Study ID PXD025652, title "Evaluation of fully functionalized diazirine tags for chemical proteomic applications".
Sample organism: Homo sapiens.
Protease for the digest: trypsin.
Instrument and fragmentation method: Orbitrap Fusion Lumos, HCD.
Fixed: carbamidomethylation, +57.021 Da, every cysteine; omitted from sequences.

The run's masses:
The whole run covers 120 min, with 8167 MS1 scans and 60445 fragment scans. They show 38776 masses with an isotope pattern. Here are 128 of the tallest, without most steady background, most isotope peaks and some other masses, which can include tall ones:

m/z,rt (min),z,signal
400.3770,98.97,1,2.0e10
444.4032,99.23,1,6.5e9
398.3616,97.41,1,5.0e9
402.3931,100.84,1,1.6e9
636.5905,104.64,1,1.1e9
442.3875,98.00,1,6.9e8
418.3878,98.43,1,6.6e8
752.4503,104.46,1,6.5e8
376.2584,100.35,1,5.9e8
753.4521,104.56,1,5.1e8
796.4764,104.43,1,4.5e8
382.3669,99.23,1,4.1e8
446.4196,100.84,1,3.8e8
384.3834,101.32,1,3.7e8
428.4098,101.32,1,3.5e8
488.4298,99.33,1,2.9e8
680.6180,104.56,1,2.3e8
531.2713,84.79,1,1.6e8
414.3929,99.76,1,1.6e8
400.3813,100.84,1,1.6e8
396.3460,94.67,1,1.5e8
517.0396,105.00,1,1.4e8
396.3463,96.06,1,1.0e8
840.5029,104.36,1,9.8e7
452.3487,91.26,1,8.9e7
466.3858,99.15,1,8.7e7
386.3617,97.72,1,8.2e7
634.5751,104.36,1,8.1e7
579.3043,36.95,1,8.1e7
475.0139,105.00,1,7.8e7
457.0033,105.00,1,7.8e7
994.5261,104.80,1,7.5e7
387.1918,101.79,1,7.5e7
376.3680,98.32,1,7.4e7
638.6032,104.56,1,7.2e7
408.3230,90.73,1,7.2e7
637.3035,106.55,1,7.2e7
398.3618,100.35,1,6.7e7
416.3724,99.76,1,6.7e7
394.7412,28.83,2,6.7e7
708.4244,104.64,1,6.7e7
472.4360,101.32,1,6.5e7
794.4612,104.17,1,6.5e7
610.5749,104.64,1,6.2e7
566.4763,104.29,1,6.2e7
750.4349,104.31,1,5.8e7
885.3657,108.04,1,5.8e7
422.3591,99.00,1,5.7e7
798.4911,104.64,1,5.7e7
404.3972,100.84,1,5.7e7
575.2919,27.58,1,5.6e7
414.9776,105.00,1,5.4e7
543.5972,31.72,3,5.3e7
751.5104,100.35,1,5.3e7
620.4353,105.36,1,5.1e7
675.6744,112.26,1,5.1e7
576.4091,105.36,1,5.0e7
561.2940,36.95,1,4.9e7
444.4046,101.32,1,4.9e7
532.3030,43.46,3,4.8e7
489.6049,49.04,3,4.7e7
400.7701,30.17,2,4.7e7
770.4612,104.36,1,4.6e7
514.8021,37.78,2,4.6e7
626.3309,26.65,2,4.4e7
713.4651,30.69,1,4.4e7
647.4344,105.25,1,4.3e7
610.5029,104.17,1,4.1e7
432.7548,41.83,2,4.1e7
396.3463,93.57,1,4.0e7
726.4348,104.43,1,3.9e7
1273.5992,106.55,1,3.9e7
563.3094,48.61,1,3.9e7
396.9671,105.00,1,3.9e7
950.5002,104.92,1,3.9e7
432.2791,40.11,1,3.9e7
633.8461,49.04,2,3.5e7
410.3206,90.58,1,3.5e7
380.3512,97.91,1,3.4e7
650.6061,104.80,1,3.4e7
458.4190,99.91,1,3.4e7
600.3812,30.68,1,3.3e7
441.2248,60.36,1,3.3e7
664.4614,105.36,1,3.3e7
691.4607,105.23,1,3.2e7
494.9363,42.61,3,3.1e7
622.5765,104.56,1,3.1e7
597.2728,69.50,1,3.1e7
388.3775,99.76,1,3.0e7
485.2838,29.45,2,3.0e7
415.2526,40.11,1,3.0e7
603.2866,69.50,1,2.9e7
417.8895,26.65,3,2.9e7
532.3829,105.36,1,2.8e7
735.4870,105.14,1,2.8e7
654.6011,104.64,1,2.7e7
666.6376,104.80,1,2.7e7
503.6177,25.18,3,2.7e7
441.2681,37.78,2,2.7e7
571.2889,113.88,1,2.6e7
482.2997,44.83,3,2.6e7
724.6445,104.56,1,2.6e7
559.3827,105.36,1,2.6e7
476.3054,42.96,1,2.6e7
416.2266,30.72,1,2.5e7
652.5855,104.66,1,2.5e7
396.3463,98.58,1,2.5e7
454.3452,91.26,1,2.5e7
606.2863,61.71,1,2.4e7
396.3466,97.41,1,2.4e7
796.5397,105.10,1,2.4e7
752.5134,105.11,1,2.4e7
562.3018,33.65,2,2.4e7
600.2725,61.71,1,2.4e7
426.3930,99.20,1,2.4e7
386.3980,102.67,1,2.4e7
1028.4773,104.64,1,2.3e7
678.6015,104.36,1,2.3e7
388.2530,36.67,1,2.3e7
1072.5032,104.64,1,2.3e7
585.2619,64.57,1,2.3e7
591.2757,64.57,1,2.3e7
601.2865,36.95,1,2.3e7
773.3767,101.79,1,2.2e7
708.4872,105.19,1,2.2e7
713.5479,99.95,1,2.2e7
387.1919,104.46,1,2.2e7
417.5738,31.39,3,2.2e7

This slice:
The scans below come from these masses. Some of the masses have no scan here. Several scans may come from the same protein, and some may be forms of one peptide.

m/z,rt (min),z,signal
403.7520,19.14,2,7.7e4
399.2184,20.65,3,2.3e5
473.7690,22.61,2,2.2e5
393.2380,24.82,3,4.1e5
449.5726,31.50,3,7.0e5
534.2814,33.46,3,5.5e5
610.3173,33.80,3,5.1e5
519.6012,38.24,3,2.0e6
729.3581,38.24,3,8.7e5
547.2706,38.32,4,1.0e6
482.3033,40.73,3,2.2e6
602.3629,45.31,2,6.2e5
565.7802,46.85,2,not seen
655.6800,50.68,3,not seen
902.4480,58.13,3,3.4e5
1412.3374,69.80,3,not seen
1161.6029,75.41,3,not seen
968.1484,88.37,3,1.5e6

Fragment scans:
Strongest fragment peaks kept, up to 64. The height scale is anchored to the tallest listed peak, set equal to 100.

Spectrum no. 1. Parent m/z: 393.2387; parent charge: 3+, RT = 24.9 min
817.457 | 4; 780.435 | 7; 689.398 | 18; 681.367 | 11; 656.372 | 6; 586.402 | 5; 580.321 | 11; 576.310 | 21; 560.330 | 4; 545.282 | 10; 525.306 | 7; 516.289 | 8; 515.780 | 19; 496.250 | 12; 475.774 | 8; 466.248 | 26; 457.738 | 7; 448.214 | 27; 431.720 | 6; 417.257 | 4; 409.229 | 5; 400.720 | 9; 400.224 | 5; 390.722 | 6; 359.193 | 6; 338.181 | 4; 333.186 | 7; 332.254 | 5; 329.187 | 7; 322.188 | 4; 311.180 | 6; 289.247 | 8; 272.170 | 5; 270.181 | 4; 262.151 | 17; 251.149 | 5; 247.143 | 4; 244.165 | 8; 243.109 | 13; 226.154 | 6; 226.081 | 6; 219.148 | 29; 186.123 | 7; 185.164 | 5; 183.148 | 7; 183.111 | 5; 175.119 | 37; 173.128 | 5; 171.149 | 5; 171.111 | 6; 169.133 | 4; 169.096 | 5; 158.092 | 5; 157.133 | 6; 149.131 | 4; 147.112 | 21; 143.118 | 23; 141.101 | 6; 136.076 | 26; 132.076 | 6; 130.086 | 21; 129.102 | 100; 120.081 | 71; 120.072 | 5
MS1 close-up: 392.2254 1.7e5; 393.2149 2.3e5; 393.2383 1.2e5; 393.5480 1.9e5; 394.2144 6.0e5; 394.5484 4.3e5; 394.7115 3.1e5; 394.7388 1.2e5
Peptide call: KVGIVGKYGTR, probability 0.99
What each peak is: {"immonium Y": 136.076, "y1-17": 158.092, "y1": 175.119, "y3": 333.186, "y7^2+": 390.722, "y9^2+": 475.774, "y4": 496.250, "y10^2+": 525.306, "y6": 681.367, "y7": 780.435}

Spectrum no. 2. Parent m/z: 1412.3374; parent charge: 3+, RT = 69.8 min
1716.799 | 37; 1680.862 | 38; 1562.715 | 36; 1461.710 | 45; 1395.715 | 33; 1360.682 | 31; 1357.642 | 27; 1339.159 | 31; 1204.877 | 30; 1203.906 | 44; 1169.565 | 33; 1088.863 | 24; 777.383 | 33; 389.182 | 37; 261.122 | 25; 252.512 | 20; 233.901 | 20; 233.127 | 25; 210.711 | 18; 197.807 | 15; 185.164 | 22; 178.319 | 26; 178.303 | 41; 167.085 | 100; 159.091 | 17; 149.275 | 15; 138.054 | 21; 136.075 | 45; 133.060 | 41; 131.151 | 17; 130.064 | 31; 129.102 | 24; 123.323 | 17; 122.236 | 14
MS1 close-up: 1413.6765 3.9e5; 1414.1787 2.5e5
Peptide call: no reliable match

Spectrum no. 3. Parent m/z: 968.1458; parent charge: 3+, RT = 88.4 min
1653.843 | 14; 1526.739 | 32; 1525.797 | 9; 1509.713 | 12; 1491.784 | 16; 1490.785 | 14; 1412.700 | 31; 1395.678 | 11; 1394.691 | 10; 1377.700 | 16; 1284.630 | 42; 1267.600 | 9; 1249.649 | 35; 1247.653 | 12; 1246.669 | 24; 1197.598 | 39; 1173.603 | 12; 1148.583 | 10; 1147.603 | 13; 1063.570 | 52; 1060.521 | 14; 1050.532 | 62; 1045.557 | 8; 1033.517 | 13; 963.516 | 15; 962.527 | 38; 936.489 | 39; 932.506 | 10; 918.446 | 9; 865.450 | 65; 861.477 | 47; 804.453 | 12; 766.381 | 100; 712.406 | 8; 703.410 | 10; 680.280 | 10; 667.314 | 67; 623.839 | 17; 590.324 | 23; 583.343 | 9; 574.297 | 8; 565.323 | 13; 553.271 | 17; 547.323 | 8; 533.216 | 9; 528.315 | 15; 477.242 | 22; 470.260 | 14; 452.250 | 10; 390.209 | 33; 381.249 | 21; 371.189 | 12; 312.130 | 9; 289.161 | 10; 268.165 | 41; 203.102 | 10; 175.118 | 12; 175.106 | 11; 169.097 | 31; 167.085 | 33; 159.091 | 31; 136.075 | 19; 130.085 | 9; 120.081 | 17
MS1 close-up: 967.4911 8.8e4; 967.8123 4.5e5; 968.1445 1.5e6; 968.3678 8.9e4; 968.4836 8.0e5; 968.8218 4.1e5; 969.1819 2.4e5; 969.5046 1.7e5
Peptide call: TMPAVIFWQWVNQSFN[+0.9840]ALVNYTNR at M+2, probability 0.25; TMPAVIFWQWVN[+0.9840]QSFNALVNYTNR at M+2, probability 0.25; TMPAVIFWQWVNQSFNALVNYTNR at M+3, probability 0.20; TMPAVIFWQWVNQ[+0.9840]SFNALVNYTNR at M+2, probability 0.10; none of these, probability 0.20
A deamidated peptide is hard to tell from a heavier isotope of the unmodified one.
What each peak is for the leading candidate: {"immonium F": 120.081, "immonium Y": 136.075, "immonium W": 159.091, "y1": 175.118, "internal PAV": 268.165, "y2": 289.161, "internal PAVI": 381.249, "y3": 390.209, "internal PAVIF": 528.315, "y4": 553.271, "y5": 667.314, "y6": 766.381}

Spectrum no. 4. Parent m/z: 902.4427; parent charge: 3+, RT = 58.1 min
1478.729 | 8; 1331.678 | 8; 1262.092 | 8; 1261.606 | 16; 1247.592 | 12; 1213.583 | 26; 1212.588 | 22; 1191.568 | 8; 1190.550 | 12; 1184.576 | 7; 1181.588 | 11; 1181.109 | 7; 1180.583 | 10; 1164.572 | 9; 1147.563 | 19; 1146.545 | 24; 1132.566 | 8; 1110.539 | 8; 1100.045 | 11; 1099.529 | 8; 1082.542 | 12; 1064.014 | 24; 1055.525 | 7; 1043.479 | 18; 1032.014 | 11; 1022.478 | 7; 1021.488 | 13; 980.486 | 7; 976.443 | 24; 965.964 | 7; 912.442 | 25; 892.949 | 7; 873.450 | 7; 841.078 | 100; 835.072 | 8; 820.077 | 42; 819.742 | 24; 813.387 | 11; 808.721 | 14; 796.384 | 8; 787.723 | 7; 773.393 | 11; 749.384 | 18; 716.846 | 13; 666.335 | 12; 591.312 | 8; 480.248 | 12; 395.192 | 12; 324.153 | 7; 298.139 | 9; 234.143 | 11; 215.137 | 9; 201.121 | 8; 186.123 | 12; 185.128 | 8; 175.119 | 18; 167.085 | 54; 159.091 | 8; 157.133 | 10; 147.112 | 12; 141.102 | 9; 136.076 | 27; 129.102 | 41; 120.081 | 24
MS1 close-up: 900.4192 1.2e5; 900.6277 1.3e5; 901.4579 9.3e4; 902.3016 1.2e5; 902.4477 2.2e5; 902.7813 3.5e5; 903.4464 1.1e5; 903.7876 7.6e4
Peptide call: IAPPEAPVTGYMFGKGIYFADM[+15.9949]VSK, probability 0.99
What each peak is: {"immonium F": 120.081, "y1-18": 129.102, "immonium Y": 136.076, "y1": 147.112, "a2": 157.133, "b2": 185.128, "y2": 234.143, "y5^2+": 298.139, "internal PPE": 324.153, "internal APPE": 395.192, "y4": 480.248, "internal PPEAPV": 591.312, "y12^2+": 666.335, "y7-64": 749.384, "y14-18^2+": 796.384, "y22^3+": 808.721, "y7": 813.387, "y23^3+": 841.078, "y8-64": 912.442, "y17^2+": 965.964, "y8": 976.443, "y19-64^2+": 1032.014, "y19^2+": 1064.014, "y10-64": 1082.542, "y20^2+": 1099.529, "y10": 1146.545, "y22-64^2+": 1180.583, "y22^2+": 1212.588, "y12": 1331.678, "y13": 1478.729}

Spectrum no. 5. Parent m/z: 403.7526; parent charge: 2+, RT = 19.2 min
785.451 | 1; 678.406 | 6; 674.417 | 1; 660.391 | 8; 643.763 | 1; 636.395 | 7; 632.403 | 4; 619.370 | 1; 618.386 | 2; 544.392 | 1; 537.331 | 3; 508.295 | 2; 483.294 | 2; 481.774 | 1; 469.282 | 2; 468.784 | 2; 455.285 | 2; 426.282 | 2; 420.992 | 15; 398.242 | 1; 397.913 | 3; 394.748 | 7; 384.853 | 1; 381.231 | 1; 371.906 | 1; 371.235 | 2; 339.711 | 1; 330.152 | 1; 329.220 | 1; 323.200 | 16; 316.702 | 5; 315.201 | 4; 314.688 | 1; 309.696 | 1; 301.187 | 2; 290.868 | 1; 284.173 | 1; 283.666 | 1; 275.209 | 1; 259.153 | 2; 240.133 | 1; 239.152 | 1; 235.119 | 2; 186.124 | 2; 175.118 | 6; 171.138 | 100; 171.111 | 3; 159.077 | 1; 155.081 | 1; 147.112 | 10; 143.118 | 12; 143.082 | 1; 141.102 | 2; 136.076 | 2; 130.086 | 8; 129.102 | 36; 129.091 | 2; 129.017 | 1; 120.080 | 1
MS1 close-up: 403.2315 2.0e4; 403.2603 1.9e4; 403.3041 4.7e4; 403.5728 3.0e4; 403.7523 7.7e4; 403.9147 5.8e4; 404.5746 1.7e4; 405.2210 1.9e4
Peptide call: GLVRPHK, probability 0.99
What each peak is: {"y1-18": 129.102, "y1-17": 130.086, "a2": 143.118, "y1": 147.112, "b2": 171.111, "y2": 284.173, "y3": 381.231, "p-18^2+": 394.748, "b4": 426.282, "y4": 537.331, "y5-17": 619.370, "a6": 632.403, "y5": 636.395, "b6": 660.391}

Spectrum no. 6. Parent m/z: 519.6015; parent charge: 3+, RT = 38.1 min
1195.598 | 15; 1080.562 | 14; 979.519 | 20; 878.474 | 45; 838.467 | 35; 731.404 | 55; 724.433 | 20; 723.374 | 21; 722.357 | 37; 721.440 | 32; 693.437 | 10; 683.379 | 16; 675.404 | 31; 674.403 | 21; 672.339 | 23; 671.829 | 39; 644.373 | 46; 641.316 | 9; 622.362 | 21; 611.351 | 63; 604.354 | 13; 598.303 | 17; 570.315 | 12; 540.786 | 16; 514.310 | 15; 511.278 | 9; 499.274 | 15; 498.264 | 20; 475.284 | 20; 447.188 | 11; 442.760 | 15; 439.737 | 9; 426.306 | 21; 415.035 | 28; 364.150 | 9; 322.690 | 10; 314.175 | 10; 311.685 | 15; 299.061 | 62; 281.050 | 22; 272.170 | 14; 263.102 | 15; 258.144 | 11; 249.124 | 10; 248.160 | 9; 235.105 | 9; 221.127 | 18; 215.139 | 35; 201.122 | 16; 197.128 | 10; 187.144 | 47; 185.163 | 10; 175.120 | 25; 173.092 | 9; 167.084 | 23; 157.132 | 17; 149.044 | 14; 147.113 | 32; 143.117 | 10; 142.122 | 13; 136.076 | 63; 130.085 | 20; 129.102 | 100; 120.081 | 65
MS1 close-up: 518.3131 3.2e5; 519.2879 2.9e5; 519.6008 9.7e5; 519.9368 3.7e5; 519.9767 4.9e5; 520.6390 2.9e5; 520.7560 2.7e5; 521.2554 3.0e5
Peptide call: LTFDTTFSPNTGKK, probability 0.99
What each peak is: {"immonium F": 120.081, "y1-18": 129.102, "y1-17": 130.085, "y1": 147.113, "a2": 187.144, "b2-18": 197.128, "b2": 215.139, "y6-17^2+": 314.175, "y6^2+": 322.690, "internal TFD": 364.150, "y8^2+": 439.737, "internal PNTGK": 498.264, "y10^2+": 540.786, "y11^2+": 598.303, "y6": 644.373, "y12^2+": 671.829, "y13^2+": 722.357, "y7": 731.404, "y8": 878.474, "y9": 979.519, "y10": 1080.562, "y11": 1195.598}

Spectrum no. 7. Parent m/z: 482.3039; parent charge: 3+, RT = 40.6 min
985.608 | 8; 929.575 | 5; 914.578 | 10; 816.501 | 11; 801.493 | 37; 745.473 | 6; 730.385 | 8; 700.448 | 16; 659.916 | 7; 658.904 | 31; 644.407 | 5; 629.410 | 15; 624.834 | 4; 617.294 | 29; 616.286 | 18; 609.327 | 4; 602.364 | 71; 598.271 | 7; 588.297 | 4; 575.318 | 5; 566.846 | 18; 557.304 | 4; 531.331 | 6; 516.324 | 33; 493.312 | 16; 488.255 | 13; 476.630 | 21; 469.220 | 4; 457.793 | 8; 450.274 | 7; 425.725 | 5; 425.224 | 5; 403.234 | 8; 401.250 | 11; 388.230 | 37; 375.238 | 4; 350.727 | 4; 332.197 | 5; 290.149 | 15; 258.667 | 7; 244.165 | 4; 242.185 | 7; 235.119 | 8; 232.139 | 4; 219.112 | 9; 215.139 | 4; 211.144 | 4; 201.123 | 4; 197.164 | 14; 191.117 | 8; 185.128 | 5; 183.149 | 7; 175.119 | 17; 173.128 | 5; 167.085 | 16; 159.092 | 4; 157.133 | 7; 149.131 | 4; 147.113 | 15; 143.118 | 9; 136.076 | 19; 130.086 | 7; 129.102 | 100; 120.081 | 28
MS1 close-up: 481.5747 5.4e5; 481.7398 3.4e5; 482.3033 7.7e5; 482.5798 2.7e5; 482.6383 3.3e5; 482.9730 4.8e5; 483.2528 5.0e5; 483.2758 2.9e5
Peptide call: KIAFAITAIKGVGR, probability 0.99
What each peak is: {"immonium F": 120.081, "internal IA-28": 157.133, "y1": 175.119, "internal IA": 185.128, "internal AF-28": 191.117, "internal IT": 215.139, "internal AF": 219.112, "y2": 232.139, "b2": 242.185, "y5^2+": 258.667, "internal AFA": 290.149, "internal IAF": 332.197, "y7^2+": 350.727, "y4": 388.230, "y8^2+": 401.250, "internal IAFA": 403.234, "y9^2+": 457.793, "p-17^3+": 476.630, "y10^2+": 493.312, "y5": 516.324, "b5": 531.331, "y11^2+": 566.846, "y12^2+": 602.364, "y6": 629.410, "b6": 644.407, "y13^2+": 658.904, "y7": 700.448, "y8": 801.493, "b8": 816.501, "y9": 914.578, "b9": 929.575, "y10": 985.608}
Likely co-fragmented peptide: HPFSFPLENQAR, charge 3, m/z 481.57; its peaks: b2 235.119, b4 469.220, y4 488.255, b5 616.286, y6 730.385

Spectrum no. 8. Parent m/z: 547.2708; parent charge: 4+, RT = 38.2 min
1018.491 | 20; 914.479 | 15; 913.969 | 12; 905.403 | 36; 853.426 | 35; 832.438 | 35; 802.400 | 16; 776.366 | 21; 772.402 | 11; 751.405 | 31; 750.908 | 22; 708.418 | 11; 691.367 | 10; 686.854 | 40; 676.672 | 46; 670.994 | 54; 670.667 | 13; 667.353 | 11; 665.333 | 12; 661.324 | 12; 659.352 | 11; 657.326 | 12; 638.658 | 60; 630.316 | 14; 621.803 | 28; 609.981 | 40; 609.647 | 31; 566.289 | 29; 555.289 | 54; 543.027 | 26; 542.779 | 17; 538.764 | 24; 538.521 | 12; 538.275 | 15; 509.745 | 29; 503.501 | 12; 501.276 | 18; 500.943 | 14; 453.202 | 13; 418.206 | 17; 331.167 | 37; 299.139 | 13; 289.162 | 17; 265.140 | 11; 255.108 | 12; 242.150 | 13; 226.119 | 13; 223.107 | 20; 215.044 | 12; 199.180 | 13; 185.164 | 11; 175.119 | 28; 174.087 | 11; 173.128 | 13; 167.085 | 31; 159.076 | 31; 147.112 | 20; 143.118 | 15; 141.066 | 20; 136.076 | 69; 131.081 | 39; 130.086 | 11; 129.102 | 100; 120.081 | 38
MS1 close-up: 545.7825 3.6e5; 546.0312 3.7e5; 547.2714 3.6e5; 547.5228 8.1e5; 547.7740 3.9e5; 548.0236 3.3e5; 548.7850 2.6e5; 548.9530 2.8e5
Peptide call: GTNSYYKLQLLEDDKENR, probability 0.99
What each peak is: {"a2": 131.081, "immonium Y": 136.076, "b2-18": 141.066, "b2": 159.076, "y1": 175.119, "internal LQ": 242.150, "b3-18": 255.108, "y4-17^2+": 265.140, "y2": 289.162, "y5^2+": 331.167, "y3": 418.206, "y7^2+": 453.202, "y12^3+": 500.943, "y12^3+ isotope": 501.276, "y8^2+": 509.745, "p-18^4+": 542.779, "p-18^4+ isotope": 543.027, "y13^3+": 555.289, "y9^2+": 566.289, "y14^3+": 609.647, "y14^3+ isotope": 609.981, "y10-17^2+": 621.803, "y10^2+": 630.316, "y15^3+": 638.658, "y5": 661.324, "y16^3+": 676.672, "y11^2+": 686.854, "y12^2+": 750.908, "y12^2+ isotope": 751.405, "y13^2+": 832.438, "y7": 905.403, "y14^2+": 913.969, "y8": 1018.491}

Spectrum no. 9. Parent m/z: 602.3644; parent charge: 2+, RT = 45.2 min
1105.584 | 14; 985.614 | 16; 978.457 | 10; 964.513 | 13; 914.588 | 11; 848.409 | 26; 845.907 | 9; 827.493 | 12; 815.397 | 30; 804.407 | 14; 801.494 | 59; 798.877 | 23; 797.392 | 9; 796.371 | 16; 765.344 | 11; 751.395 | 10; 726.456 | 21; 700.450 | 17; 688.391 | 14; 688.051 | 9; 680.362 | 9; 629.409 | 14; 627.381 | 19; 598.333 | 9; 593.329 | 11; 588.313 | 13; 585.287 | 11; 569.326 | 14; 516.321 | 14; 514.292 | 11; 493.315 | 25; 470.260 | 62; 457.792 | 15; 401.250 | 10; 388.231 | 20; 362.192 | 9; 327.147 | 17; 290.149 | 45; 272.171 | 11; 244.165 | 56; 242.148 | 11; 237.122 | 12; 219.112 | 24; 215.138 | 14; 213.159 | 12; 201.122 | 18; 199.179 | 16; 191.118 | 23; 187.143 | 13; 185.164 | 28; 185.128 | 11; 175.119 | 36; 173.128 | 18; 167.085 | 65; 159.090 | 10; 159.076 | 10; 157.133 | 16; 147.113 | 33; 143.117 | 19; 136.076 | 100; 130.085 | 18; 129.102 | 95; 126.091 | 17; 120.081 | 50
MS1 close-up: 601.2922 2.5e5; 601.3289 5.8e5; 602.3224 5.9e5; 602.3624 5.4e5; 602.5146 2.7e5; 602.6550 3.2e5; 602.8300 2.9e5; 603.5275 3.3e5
Compared with scan 7, the neutral mass is about 241.18 Da lighter. Recurring here: that scan's y6, y7, y8, y8^2+, y9, y9^2+, y10 and y10^2+. Shifted by that mass: scan 7's b5 to 290.149 (b3 here).
Peptide call: AFAITAIKGVGR, probability 0.99
What each peak is: {"immonium F": 120.081, "y1": 175.119, "a2": 191.118, "b2": 219.112, "b3": 290.149, "y4": 388.231, "y8^2+": 401.250, "y9^2+": 457.792, "y10^2+": 493.315, "y5": 516.321, "y6": 629.409, "y7": 700.450, "y8": 801.494, "y9": 914.588, "y10": 985.614}

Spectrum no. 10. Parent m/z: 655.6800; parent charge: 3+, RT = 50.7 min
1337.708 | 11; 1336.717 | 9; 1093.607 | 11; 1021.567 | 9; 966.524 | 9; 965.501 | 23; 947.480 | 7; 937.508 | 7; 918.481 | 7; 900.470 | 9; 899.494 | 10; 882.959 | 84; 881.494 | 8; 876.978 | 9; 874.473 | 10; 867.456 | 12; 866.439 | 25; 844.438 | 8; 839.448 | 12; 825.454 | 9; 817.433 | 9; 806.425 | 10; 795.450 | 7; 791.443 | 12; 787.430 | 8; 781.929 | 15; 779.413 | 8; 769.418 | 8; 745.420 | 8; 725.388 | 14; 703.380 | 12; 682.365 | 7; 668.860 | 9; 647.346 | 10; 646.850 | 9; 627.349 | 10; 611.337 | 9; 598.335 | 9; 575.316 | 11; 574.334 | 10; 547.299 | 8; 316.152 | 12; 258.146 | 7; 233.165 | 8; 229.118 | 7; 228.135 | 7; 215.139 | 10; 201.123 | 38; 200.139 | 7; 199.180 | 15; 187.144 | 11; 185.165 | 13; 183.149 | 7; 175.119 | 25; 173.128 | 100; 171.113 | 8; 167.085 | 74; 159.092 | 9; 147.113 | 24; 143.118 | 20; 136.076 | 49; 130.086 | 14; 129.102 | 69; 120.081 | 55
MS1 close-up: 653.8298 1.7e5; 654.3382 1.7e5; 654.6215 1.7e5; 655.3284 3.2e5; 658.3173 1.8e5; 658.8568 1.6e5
Peptide call: TVSDLIDQKVYELQASR, probability 0.99
What each peak is: {"immonium Y": 136.076, "a2": 173.128, "y1": 175.119, "b2": 201.123, "internal DL": 229.118, "internal SDL": 316.152, "y9^2+": 547.299, "y5": 574.334, "y10^2+": 611.337, "y6": 703.380, "y12^2+": 725.388, "y13^2+": 781.929, "y14^2+": 839.448, "y7": 866.439, "y15^2+": 882.959, "y8-18": 947.480, "y8": 965.501, "y9": 1093.607}

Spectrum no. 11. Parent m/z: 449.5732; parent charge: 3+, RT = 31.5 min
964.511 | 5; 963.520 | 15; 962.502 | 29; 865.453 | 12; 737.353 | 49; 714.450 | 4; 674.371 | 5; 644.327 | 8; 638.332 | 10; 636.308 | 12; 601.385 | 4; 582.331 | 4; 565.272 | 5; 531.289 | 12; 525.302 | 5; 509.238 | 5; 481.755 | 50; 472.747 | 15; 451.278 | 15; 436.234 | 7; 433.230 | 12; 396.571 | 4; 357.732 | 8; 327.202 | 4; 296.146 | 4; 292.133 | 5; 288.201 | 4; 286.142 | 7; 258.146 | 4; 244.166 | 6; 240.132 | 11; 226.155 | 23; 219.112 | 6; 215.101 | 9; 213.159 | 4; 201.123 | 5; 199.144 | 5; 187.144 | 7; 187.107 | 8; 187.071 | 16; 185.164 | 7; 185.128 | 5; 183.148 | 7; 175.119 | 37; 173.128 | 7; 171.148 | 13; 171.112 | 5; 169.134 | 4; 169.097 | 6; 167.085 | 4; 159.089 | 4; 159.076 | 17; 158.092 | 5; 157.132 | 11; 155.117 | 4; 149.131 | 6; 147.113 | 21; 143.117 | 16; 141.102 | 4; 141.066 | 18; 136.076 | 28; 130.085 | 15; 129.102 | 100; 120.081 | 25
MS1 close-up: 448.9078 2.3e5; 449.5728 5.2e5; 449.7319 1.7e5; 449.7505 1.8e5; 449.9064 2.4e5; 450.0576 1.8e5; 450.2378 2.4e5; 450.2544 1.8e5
Peptide call: ADVVPKTAENFR, probability 0.99
What each peak is: {"immonium F": 120.081, "y1-17": 158.092, "a2": 159.076, "internal VV-28": 171.148, "y1": 175.119, "b2": 187.071, "internal DV-28": 187.107, "internal VV": 199.144, "internal DV": 215.101, "internal PK": 226.155, "a3": 258.146, "b3": 286.142, "internal PKT": 327.202, "y7^2+": 433.230, "y3": 436.234, "y8-18^2+": 472.747, "y8^2+": 481.755, "y9^2+": 531.289, "y4": 565.272, "y5": 636.308, "y11^2+": 638.332, "y6": 737.353, "y7": 865.453, "y8": 962.502}

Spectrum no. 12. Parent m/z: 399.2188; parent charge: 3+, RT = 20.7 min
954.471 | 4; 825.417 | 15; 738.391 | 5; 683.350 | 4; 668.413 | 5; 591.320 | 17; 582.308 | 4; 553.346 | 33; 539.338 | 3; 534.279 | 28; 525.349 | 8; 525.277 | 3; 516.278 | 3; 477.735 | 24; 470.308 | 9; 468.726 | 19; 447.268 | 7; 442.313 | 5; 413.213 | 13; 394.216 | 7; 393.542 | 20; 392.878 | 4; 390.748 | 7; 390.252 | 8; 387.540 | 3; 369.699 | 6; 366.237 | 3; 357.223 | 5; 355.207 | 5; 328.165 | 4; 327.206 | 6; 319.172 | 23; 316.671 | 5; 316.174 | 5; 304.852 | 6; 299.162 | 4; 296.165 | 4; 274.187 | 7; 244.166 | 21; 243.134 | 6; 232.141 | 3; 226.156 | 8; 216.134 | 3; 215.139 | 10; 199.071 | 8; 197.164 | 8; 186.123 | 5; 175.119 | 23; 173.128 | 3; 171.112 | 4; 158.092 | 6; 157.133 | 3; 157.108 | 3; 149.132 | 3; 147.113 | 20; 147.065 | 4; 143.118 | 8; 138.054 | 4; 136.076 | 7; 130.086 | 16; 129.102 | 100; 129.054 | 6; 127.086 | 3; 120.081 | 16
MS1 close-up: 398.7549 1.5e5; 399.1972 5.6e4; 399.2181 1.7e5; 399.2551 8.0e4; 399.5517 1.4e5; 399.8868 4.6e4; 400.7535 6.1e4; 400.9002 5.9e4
Peptide call: KIESFGSKSGR, probability 0.99
What each peak is: {"immonium F": 120.081, "y1-18": 157.108, "y1-17": 158.092, "y1": 175.119, "y2": 232.141, "y6^2+": 296.165, "y3": 319.172, "y7^2+": 369.699, "p-17^3+": 393.542, "y8^2+": 413.213, "y4": 447.268, "y9-18^2+": 468.726, "y9^2+": 477.735, "y10-18^2+": 525.277, "y10^2+": 534.279, "y6": 591.320, "y7": 738.391, "y8": 825.417, "y9": 954.471}

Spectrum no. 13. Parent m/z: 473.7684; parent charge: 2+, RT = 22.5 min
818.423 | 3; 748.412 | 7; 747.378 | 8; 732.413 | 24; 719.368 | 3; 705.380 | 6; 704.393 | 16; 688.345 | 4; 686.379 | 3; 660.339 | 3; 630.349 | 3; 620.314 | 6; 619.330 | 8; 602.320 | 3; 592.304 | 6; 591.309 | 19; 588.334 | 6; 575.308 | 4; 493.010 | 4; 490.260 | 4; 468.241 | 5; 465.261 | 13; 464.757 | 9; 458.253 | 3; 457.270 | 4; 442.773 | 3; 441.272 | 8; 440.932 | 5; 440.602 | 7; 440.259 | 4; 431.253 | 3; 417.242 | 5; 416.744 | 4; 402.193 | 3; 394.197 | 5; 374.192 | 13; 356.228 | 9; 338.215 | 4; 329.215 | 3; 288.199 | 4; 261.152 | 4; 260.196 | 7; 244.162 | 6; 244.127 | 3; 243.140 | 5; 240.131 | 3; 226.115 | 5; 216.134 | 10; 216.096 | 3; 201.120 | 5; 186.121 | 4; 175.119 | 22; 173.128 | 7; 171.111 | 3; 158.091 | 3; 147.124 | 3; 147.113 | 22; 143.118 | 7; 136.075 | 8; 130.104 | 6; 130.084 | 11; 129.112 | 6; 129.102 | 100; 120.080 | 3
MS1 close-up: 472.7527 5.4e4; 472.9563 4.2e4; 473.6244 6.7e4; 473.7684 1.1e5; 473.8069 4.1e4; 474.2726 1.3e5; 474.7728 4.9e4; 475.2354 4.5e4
Peptide call: GGKLTGTANK, probability 0.99
What each peak is: {"y1-18": 129.102, "y1-17": 130.084, "y1-18 isotope": 130.104, "y1": 147.113, "b3-17": 226.115, "b3": 243.140, "y2-17": 244.127, "y2": 261.152, "b4-18": 338.215, "b4": 356.228, "y8^2+": 416.744, "b5-17": 440.259, "b5": 457.270, "p-18^2+": 464.757, "p-17^2+": 465.261, "y5": 490.260, "y6": 591.309, "b8": 686.379, "y7": 704.393}

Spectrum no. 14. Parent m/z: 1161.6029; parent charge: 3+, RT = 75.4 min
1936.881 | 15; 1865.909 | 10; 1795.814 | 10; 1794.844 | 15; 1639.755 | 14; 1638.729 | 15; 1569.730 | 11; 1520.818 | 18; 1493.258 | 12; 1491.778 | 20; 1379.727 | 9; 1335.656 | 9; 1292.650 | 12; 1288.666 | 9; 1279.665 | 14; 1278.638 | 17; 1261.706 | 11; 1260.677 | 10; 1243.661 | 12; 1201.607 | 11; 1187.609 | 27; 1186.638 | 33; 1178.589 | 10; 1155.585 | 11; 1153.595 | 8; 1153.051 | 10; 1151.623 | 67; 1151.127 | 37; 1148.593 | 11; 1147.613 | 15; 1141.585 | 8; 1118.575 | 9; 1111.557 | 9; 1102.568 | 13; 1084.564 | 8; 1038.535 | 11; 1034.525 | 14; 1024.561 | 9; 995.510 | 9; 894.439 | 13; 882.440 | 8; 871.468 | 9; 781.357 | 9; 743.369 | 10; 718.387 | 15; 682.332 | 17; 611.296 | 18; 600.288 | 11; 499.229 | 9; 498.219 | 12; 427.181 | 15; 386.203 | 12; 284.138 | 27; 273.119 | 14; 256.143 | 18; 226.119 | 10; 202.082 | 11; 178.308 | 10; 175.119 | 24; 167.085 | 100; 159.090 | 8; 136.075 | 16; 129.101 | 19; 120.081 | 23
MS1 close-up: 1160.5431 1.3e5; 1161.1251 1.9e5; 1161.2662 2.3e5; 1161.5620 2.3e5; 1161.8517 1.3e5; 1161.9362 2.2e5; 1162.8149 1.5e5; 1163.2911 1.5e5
Peptide call: NTPWPEAEAIAPQVGNDAVFLILYKELYYR at M+2, probability 0.90
What each peak is: {"immonium F": 120.081, "immonium Y": 136.075, "immonium W": 159.090, "y1": 175.119, "internal PEAE": 427.181, "internal PEAEA": 498.219, "b4": 499.229, "y5": 743.369, "y6": 871.468, "y7": 1034.525, "y8": 1147.613, "y19^2+": 1151.127, "y19^2+ isotope": 1151.623, "y20^2+": 1186.638, "y9-17": 1243.661, "y9": 1260.677, "y26^2+": 1491.778}

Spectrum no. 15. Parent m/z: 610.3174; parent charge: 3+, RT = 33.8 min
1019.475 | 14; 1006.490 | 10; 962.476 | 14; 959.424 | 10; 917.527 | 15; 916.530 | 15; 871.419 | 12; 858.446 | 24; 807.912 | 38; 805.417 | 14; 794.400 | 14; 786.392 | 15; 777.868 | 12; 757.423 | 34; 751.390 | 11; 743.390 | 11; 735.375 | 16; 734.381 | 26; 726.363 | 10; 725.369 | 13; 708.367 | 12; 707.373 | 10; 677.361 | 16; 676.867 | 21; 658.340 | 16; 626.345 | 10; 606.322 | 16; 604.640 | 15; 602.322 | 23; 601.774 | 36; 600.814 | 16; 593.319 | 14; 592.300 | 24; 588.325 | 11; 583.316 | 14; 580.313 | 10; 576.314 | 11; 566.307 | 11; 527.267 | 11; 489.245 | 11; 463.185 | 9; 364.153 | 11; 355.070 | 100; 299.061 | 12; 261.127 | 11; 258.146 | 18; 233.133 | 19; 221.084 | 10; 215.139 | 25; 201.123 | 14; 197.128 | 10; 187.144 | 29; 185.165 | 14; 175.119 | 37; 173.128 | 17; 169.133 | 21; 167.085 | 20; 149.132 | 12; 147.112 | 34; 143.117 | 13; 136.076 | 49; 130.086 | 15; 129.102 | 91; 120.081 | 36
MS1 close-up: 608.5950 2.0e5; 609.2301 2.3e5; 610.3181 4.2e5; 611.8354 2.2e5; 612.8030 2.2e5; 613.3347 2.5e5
Compared with scan 6, this peptide measures about 272.15 Da heavier. The peaks in common include that scan's b2 and y1. Shifted by that mass, divided by the ion's charge: that scan's y6 to 916.530 (y9 here), y10^2+ to 676.867 (y13^2+ here), y11^2+ to 734.381 (y14^2+ here), y12^2+ to 807.912 (y15^2+ here), y13^2+ to 858.446 (y16^2+ here).
Peptide call: LTFDTTFSPNTGKKSGK, probability 0.90
What each peak is: {"immonium F": 120.081, "y1-18": 129.102, "y1-17": 130.086, "y1": 147.112, "a2": 187.144, "b2-18": 197.128, "b2": 215.139, "internal TFD": 364.153, "p-17^3+": 604.640, "y12^2+": 626.345, "y13^2+": 676.867, "y14-18^2+": 725.369, "y14^2+": 734.381, "y15^2+": 807.912, "y16^2+": 858.446, "y9": 916.530, "y9 isotope": 917.527}

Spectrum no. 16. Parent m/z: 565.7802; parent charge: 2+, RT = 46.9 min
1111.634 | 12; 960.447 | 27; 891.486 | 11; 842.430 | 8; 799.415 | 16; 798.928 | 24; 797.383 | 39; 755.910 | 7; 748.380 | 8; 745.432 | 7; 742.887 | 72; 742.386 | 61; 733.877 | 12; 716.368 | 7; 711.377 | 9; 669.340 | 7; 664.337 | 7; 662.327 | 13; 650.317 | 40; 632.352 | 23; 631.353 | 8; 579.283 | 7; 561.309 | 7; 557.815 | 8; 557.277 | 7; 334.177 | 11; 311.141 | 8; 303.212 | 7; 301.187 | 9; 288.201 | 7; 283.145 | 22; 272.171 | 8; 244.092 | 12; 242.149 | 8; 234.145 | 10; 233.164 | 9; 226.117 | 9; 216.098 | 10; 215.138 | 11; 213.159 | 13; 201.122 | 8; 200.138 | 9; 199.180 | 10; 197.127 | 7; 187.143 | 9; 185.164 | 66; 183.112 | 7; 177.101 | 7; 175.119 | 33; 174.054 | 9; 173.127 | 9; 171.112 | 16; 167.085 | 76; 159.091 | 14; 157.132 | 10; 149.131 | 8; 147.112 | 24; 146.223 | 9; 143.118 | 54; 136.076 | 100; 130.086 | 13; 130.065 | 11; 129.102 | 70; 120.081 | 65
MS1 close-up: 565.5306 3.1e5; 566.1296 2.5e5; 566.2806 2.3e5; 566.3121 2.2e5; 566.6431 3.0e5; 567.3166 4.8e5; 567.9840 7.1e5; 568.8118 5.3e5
Peptide call: GIYFADMVSK, probability 0.99
What each peak is: {"immonium F": 120.081, "y1-18": 129.102, "y1-17": 130.086, "immonium Y": 136.076, "a2": 143.118, "y1": 147.112, "b2": 171.112, "y2": 234.145, "b3": 334.177, "y5": 579.283, "y6": 650.317, "y7": 797.383, "y8": 960.447}

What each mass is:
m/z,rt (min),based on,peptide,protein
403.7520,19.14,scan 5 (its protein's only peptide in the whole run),GLVRPHK,DDX56 (rests on one peptide)
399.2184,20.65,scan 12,KIESFGSKSGR,PPIF
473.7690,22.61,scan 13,GGKLTGTANK,PARP1
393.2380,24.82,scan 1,KVGIVGKYGTR,RPL37A
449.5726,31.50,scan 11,ADVVPKTAENFR,PPIF (or a close relative)
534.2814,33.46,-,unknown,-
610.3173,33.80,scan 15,LTFDTTFSPNTGKKSGK,VDAC2
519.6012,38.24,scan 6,LTFDTTFSPNTGKK,VDAC2
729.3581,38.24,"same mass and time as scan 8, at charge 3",GTNSYYKLQLLEDDKENR,PARP1
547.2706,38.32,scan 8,GTNSYYKLQLLEDDKENR,PARP1
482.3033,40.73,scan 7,KIAFAITAIKGVGR,RPS18
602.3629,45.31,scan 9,AFAITAIKGVGR,RPS18
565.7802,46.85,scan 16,GIYFADMVSK,PARP1
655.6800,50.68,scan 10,TVSDLIDQKVYELQASR,EIF3L
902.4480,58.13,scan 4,IAPPEAPVTGYMFGKGIYFADM[+15.9949]VSK,PARP1
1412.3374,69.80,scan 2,unknown,-
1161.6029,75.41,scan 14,NTPWPEAEAIAPQVGNDAVFLILYKELYYR at M+2,EIF3L
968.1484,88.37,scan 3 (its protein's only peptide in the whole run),TMPAVIFWQWVNQSFN[+0.9840]ALVNYTNR at M+2 (only a guess),"SFXN2, if the peptide is right (rests on one peptide)"

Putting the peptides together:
- Scans 4, 8, 13 and 16: 4 peptides of Poly [ADP-ribose] polymerase 1 (PARP1, P09874). These scans cover residues 416-425, 565-582 and 879-903 of its 1014 residues.
- Scans 6 and 15: 2 peptides of Non-selective voltage-gated ion channel VDAC2 (VDAC2, P45880). These scans cover residues 108-124 of its 294 residues.
- Scans 7 and 9: 2 peptides of Small ribosomal subunit protein uS13 (RPS18, P62269). These scans cover residues 25-38 of its 152 residues.
- Scans 10 and 14: 2 peptides of Eukaryotic translation initiation factor 3 subunit L (EIF3L, Q9Y262). These scans cover residues 62-78 and 109-138 of its 564 residues.
- Scans 11 and 12: 2 peptides of Peptidyl-prolyl cis-trans isomerase F, mitochondrial (PPIF, P30405). These scans cover residues 68-79 and 183-193 of its 207 residues. 1 of the peptides could also come from a close relative.